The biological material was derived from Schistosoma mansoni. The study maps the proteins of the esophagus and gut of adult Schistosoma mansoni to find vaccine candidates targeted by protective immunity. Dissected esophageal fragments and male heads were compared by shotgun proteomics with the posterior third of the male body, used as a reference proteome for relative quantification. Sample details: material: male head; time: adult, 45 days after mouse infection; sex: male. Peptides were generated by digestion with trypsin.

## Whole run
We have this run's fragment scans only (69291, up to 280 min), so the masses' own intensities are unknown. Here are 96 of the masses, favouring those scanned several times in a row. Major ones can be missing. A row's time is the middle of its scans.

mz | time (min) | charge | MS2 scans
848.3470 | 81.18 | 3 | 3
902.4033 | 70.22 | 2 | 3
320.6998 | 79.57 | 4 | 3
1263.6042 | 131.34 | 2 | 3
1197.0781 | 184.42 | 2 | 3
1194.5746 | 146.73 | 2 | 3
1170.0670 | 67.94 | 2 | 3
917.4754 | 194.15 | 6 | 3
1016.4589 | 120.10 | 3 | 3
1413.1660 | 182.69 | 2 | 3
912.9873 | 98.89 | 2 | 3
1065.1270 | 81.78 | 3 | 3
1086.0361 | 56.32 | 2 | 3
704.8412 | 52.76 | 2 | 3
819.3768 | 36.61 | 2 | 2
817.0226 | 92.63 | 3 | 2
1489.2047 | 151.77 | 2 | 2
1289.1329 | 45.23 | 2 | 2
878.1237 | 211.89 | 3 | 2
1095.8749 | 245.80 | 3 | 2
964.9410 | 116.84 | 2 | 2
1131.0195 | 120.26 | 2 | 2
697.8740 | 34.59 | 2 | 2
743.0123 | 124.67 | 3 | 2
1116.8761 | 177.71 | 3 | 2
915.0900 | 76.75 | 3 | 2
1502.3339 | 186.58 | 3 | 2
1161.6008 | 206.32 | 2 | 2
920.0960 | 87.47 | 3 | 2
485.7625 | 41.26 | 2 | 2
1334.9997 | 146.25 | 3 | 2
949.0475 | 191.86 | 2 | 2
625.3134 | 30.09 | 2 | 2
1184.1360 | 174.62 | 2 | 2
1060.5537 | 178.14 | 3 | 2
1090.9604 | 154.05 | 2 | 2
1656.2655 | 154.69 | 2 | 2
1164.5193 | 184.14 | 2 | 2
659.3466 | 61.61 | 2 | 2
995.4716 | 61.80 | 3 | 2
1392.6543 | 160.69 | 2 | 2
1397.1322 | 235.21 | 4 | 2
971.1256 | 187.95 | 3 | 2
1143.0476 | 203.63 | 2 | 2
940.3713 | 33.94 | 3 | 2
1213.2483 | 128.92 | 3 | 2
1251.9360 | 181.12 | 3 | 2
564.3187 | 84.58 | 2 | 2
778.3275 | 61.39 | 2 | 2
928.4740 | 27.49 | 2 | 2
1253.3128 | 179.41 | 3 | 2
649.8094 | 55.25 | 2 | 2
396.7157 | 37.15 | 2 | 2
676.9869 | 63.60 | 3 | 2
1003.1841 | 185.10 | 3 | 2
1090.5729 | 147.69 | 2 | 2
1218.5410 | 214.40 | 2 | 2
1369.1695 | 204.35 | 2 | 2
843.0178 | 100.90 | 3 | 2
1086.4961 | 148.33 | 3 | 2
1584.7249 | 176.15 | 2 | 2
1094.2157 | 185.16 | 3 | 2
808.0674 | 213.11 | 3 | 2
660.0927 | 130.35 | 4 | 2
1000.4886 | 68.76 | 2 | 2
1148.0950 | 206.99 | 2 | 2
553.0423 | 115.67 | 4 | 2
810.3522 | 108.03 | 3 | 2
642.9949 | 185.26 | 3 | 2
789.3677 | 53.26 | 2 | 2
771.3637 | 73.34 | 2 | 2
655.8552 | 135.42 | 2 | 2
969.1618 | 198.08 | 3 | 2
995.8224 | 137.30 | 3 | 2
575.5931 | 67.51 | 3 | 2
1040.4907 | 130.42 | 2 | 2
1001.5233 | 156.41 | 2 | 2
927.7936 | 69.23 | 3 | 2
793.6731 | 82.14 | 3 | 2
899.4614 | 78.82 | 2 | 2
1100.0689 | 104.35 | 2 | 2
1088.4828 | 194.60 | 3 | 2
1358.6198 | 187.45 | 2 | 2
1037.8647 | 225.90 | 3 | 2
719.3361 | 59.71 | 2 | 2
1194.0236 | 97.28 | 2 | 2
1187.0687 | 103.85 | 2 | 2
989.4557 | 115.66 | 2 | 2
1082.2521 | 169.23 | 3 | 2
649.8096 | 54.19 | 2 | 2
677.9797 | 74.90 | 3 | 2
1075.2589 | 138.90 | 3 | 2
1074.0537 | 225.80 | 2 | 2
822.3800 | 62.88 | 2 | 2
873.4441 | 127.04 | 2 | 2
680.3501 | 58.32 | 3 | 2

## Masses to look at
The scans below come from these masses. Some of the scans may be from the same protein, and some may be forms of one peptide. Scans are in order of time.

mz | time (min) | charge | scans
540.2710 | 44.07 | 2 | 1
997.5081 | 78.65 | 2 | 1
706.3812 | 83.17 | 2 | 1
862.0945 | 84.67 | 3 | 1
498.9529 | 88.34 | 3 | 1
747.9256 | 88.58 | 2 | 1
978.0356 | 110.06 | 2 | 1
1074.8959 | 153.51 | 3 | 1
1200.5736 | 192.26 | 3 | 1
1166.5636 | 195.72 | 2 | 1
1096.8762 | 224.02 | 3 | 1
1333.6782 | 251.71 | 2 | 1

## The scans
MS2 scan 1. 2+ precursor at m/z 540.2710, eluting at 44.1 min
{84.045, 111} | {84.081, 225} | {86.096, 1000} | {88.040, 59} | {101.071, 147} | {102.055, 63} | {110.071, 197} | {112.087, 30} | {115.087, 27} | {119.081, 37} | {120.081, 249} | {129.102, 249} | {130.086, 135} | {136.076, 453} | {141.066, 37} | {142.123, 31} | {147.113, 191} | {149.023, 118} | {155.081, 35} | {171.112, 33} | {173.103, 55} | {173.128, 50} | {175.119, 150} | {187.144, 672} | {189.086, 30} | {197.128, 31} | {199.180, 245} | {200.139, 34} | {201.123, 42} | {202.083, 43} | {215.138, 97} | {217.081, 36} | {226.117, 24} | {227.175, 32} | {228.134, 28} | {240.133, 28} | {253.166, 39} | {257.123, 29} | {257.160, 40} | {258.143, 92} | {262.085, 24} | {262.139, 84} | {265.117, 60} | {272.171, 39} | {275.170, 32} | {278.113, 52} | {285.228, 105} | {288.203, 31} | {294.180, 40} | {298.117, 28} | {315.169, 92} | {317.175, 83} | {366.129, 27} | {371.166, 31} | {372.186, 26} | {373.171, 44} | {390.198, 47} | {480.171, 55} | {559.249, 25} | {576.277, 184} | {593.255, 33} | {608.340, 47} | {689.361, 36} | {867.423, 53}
Leading candidate: TC(+57.02)VITMAQR (prob. 0.40); else other (prob. 0.60)
Ions assigned: 84.05: imm. Q-NH3, 86.10: imm. L/I, 101.07: imm. Q, 112.09: imm. R-NH3, 175.12: y1, 262.09: b2

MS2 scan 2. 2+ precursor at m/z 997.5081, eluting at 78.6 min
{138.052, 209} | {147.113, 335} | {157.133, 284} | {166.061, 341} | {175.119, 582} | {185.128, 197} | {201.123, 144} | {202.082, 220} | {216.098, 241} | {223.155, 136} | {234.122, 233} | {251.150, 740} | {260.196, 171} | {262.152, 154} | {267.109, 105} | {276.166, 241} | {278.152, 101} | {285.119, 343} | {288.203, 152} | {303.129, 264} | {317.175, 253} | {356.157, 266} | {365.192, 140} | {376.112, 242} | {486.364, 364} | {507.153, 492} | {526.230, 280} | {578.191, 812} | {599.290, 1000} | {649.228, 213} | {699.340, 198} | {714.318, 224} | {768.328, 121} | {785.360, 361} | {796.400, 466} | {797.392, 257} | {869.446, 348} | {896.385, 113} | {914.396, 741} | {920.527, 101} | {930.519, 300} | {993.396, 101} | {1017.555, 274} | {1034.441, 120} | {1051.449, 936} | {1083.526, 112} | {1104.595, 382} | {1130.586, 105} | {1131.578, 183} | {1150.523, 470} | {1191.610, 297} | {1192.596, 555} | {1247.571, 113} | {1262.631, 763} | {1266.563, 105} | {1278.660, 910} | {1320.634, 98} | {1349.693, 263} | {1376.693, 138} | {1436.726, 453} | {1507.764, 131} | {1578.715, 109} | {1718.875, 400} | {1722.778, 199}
Leading candidate: AISNTASASSSSGGGGTDLLLK (prob. 0.99)
Ions assigned: 147.11: y1, 157.13: a2, 185.13: b2, 202.08: internal SGG, 216.10: internal GGT, 260.20: y2, 285.12: internal SNT-H2O, 303.13: internal SNT, 486.36: y4, 699.34: b8-NH3, 796.40: y18-NH3²⁺, 930.52: y10, 1017.56: y11, 1104.60: y12, 1191.61: y13, 1278.66: y14, 1349.69: y15, 1436.73: y16, 1507.76: y17
Another precursor seems to contribute: IHNSSNDEM(+15.99)NLGSWELVHEADGHETR/3 at m/z 998.44, with 175.12: y1, 251.15: b2, 276.17: y2, 365.19: b3, 599.29: y5, 714.32: y6, 768.33: b7, 914.40: y8, 1051.45: y9, 1150.52: y10, 1722.78: y15

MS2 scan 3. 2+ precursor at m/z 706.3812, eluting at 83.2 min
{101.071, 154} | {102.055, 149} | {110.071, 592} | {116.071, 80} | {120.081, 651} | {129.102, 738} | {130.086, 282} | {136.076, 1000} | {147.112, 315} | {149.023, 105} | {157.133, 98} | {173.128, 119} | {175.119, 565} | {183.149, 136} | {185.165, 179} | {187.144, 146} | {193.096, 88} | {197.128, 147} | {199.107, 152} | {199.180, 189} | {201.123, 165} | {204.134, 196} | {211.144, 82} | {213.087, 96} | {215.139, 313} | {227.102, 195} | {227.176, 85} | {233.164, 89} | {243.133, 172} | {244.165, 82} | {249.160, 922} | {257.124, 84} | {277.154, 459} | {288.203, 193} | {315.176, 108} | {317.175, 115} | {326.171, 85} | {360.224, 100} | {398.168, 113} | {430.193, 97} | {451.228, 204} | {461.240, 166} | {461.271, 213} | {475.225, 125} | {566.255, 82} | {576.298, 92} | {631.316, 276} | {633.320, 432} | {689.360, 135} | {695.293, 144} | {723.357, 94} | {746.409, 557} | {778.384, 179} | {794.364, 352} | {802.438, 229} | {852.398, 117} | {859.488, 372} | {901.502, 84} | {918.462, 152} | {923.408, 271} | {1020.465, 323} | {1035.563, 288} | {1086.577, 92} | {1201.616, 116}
Leading candidate: LPDGQLLNIGSER (prob. 0.90)
Ions assigned: 101.07: imm. Q, 102.06: imm. E, 175.12: y1, 183.15: a2, 211.14: b2, 326.17: b3, 901.50: y8, 1086.58: y10, 1201.62: y11

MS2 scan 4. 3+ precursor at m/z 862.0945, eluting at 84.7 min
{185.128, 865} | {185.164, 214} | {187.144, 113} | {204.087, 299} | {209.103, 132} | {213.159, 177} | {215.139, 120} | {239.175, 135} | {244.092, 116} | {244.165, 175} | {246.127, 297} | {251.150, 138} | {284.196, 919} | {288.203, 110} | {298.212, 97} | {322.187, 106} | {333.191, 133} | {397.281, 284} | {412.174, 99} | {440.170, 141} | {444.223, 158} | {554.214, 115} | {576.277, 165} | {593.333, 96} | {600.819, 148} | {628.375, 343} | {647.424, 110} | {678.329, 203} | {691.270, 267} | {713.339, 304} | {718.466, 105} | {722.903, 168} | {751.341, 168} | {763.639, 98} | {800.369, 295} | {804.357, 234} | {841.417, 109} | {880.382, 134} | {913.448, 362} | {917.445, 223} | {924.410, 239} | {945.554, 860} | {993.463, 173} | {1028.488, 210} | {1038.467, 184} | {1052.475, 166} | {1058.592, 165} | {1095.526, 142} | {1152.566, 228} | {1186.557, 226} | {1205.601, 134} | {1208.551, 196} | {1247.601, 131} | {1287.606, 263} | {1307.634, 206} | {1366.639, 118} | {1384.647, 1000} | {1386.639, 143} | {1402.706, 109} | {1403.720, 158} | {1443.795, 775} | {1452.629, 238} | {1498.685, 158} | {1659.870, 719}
Leading candidate: AIVILHAC(+57.02)AHNPTGTDLSHDQWK (prob. 0.99)
Ions assigned: 185.13: b2, 284.20: b3, 322.19: internal LHA, 333.19: y2, 397.28: b4, 440.17: internal HAC(+57.02)A, 444.22: y3-NH3, 576.28: y4, 600.82: b11²⁺, 647.42: b6, 713.34: y5, 718.47: b7, 800.37: y6, 913.45: y7, 1028.49: y8, 1186.56: y10, 1287.61: y11, 1366.64: y12-H2O, 1384.65: y12, 1498.69: y13

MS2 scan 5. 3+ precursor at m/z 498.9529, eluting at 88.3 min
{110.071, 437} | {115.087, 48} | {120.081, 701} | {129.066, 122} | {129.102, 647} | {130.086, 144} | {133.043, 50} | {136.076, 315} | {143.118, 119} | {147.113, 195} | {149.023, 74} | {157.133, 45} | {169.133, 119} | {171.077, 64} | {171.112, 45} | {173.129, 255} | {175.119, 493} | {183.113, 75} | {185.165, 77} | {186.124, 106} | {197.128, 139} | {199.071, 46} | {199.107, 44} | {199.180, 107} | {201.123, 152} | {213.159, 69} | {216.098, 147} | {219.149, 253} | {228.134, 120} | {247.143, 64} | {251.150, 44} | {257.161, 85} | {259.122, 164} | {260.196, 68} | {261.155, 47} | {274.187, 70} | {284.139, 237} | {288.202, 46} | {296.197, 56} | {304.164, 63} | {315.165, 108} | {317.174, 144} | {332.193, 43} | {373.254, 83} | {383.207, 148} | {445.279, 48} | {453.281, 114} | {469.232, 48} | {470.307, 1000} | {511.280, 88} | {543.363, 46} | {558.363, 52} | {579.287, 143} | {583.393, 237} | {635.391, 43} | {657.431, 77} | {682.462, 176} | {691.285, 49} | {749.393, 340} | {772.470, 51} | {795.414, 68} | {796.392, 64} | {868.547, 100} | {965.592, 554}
Leading candidate: TNEGKPWVLPVVR (prob. 0.99)
Ions assigned: 175.12: y1, 199.07: b2-NH3, 216.10: b2, 257.16: y2-NH3, 274.19: y2, 296.20: internal PVV, 315.17: internal EGK, 373.25: y3, 383.21: internal PWV, 453.28: y4-NH3, 470.31: y4, 583.39: y5, 682.46: y6, 868.55: y7, 965.59: y8

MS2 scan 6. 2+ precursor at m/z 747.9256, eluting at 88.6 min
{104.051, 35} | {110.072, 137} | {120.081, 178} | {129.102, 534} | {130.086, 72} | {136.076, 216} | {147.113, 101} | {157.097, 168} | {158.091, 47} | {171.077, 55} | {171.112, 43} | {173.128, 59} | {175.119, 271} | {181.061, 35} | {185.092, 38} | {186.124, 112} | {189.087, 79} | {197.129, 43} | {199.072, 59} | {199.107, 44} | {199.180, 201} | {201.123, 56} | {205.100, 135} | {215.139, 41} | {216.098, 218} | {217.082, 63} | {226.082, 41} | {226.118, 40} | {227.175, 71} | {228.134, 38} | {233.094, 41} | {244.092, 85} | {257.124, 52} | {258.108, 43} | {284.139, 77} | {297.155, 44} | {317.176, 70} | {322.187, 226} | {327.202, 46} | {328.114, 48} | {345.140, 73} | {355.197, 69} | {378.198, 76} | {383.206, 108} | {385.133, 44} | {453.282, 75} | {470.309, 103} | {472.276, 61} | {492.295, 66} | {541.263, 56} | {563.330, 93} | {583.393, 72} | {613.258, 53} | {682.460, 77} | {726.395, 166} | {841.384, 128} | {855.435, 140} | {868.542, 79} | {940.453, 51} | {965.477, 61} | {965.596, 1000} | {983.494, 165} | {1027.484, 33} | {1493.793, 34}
Same neutral mass as scan 5, at another charge and at about the same time. Shared peaks include that scan's b2, y1, y4, y5, y6, y7 and y8.
Leading candidate: TNEGKPWVLPVVR (prob. 0.99)
Ions assigned: 158.09: y1-NH3, 175.12: y1, 199.07: b2-NH3, 216.10: b2, 328.11: b3-NH3, 345.14: b3, 383.21: internal PWV, 385.13: b4-NH3, 453.28: y4-NH3, 470.31: y4, 583.39: y5, 682.46: y6, 868.54: y7, 965.60: y8

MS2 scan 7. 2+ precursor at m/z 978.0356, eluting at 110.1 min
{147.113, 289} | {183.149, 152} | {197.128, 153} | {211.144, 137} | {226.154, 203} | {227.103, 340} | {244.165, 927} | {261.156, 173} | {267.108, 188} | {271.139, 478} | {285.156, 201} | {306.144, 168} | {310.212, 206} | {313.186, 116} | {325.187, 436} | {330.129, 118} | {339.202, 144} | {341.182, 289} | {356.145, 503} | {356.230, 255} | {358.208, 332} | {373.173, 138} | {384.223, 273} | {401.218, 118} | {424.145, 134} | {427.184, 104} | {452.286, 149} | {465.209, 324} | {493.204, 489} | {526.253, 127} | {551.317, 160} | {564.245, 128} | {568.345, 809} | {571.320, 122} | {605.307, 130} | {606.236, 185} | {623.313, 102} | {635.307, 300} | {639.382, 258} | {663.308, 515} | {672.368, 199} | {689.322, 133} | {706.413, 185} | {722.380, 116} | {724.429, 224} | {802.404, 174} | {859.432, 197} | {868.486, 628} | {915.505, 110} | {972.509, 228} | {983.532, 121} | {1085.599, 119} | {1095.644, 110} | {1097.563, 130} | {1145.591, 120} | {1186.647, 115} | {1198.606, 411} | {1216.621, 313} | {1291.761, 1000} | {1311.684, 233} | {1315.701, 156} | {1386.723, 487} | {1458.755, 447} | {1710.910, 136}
Leading candidate: VGNLIFITNDPVTTSHVK (prob. 0.99)
Ions assigned: 147.11: y1, 271.14: b3, 285.16: internal GNL, 356.23: a4, 384.22: b4, 571.32: y5, 623.31: internal PVTTSH, 672.37: y6, 868.49: y8, 1097.56: y10, 1198.61: y11, 1311.68: y12, 1458.76: y13
Another precursor seems to contribute: VAPEEHPVLLTEAPLNPK/2 at m/z 977.54, with 244.17: y2, 358.21: y3, 526.25: b5, 568.35: y5, 639.38: y6, 663.31: b6, 859.43: b8, 972.51: b9, 1085.60: b10, 1095.64: y10, 1186.65: b11, 1291.76: y12, 1386.72: b13, 1710.91: b16

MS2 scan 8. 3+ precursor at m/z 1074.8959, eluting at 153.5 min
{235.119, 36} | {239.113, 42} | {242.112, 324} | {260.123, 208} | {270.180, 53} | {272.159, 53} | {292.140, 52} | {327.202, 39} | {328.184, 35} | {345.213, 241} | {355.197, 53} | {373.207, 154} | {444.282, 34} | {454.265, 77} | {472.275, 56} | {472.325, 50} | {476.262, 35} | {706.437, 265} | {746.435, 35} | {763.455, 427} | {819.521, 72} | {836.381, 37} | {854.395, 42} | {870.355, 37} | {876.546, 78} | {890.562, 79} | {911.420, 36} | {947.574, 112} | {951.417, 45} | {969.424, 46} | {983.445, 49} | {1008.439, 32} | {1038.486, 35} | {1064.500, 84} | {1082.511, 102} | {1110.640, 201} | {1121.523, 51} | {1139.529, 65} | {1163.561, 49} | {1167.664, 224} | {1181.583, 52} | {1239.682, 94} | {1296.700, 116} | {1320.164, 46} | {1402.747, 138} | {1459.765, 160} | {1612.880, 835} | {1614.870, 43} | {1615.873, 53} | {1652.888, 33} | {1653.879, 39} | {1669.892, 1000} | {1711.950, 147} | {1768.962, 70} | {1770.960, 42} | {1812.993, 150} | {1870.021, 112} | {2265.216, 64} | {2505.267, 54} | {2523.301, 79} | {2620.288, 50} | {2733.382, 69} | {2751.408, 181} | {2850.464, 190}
Leading candidate: TTGLVLDC(+57.02)GEGATHLVPVFDAYVIPTAIHR (prob. 0.60); else other (prob. 0.40)
Ions assigned: 242.11: b3-H2O, 260.12: b3, 270.18: internal GLV, 272.16: internal TGL, 328.18: internal VLD, 345.21: a4, 355.20: b4-H2O, 373.21: b4, 444.28: a5, 454.27: b5-H2O, 472.28: b5, 1402.75: y12, 2505.27: y23-H2O, 2523.30: y23, 2620.29: y24-H2O, 2733.38: y25-H2O, 2751.41: y25, 2850.46: y26

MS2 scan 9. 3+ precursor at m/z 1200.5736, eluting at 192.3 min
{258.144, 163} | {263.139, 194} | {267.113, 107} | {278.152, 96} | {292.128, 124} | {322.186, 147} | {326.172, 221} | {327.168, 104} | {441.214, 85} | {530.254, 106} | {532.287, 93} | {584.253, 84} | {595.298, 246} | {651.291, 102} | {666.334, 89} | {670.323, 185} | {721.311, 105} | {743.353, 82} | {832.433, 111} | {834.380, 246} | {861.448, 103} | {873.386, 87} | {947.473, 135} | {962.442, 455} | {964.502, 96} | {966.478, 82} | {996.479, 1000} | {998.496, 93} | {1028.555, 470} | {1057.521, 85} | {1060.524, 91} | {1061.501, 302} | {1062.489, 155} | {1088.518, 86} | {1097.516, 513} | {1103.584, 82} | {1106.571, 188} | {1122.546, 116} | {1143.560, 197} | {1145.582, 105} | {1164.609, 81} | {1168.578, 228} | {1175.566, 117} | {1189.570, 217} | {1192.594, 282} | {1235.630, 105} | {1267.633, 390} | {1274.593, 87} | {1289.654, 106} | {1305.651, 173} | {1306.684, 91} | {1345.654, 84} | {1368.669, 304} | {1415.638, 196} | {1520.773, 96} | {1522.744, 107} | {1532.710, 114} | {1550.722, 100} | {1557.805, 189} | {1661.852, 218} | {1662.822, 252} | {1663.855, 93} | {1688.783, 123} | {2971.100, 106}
Leading candidate: SLGTPGNWEHIINQVGMFSYTGLTPTQTQYMK (prob. 0.90)
Ions assigned: 258.14: b3, 278.15: y2, 327.17: internal PTQ, 441.21: y3, 670.32: y5, 996.48: y8, 1097.52: y9, 1267.63: y11, 1305.65: b12, 1368.67: y12

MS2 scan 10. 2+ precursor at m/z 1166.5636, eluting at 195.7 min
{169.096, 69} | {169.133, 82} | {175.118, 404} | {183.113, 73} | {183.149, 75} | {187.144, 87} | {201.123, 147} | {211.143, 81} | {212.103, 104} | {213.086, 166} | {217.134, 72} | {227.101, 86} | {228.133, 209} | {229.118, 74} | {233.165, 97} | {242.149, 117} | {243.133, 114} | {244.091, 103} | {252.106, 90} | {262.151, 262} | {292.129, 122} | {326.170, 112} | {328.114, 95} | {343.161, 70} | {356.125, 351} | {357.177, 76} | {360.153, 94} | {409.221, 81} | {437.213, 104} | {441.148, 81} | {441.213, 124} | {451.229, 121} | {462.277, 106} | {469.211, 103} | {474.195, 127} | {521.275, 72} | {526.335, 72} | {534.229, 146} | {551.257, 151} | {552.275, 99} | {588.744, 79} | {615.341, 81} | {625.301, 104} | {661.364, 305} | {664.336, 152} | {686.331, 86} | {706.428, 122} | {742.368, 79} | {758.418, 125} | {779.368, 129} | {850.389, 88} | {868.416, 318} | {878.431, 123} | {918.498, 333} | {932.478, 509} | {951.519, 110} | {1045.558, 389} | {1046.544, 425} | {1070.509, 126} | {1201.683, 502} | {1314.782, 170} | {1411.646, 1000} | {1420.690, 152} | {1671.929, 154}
Leading candidate: FIQYAAGAVPSPFDC(+57.02)FLC(+57.02)LR (prob. 0.60); else other (prob. 0.40)
Ions assigned: 175.12: y1, 233.17: a2, 552.28: b4, 868.42: y6, 1411.65: y11

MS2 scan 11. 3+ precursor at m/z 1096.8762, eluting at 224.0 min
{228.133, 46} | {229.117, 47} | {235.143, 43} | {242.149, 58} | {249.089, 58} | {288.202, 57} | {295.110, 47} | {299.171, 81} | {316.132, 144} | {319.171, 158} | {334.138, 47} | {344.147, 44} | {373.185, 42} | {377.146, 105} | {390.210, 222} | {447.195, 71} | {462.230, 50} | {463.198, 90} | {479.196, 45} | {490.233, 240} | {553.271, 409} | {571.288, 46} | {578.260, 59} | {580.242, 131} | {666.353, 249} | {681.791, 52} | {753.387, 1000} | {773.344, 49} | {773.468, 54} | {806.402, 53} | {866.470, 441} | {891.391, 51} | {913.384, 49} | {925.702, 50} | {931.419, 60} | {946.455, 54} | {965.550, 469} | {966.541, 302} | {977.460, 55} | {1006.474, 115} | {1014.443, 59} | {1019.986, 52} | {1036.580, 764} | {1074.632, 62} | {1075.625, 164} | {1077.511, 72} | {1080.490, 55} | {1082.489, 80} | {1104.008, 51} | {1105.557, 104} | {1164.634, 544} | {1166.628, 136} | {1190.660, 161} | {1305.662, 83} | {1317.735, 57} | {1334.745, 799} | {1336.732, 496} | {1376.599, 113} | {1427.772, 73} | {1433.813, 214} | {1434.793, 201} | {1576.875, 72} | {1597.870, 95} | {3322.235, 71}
Leading candidate: M(+15.99)AEIM(+15.99)FEQFHAPAVYISIQAILSLYASGR (prob. 0.60); else other (prob. 0.40)
Ions assigned: 319.17: y3, 373.19: y4-NH3, 390.21: y4, 553.27: y5, 666.35: y6, 753.39: y7, 866.47: y8

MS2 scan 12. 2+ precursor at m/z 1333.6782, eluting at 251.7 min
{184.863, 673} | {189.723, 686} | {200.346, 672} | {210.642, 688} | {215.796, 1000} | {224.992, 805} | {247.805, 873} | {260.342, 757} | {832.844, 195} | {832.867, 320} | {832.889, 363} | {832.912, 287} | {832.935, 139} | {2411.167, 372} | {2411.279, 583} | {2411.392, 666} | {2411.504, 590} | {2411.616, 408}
Leading candidate: no confident match

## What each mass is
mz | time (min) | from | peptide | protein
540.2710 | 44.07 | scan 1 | TC(+57.02)VITMAQR (only a guess) | Aspartate aminotransferase (G4VC15), if the peptide is right
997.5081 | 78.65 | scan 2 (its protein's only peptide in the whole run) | AISNTASASSSSGGGGTDLLLK | Pre-mRNA-splicing factor RBM22 (A0A3Q0KDH1) (rests on one peptide)
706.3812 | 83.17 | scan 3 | LPDGQLLNIGSER | Putative actin (G4VL77)
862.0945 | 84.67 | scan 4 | AIVILHAC(+57.02)AHNPTGTDLSHDQWK | Aspartate aminotransferase (G4VC15)
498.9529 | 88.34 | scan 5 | TNEGKPWVLPVVR | Aspartate aminotransferase (G4VC15)
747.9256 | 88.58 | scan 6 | TNEGKPWVLPVVR | Aspartate aminotransferase (G4VC15)
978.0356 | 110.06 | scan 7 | VGNLIFITNDPVTTSHVK | Aspartate aminotransferase (G4VC15)
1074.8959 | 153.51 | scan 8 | TTGLVLDC(+57.02)GEGATHLVPVFDAYVIPTAIHR (uncertain) | Putative actin (G4VL77), if the peptide is right
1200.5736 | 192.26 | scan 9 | SLGTPGNWEHIINQVGMFSYTGLTPTQTQYMK | Aspartate aminotransferase (G4VC15)
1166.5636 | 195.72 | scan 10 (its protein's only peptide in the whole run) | FIQYAAGAVPSPFDC(+57.02)FLC(+57.02)LR (uncertain) | cystathionine gamma-lyase (A0A5K4EHM9), if the peptide is right (rests on one peptide)
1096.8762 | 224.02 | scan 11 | M(+15.99)AEIM(+15.99)FEQFHAPAVYISIQAILSLYASGR (uncertain) | Putative actin (G4VL77), if the peptide is right
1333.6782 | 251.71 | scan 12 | unassigned | -

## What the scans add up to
- Scans 4, 5, 6, 7 and 9: 4 peptides of Aspartate aminotransferase (G4VC15). These scans cover residues 40-52, 176-198, 259-276 and 335-366 of its 405 residues. Scan 1 may belong here too.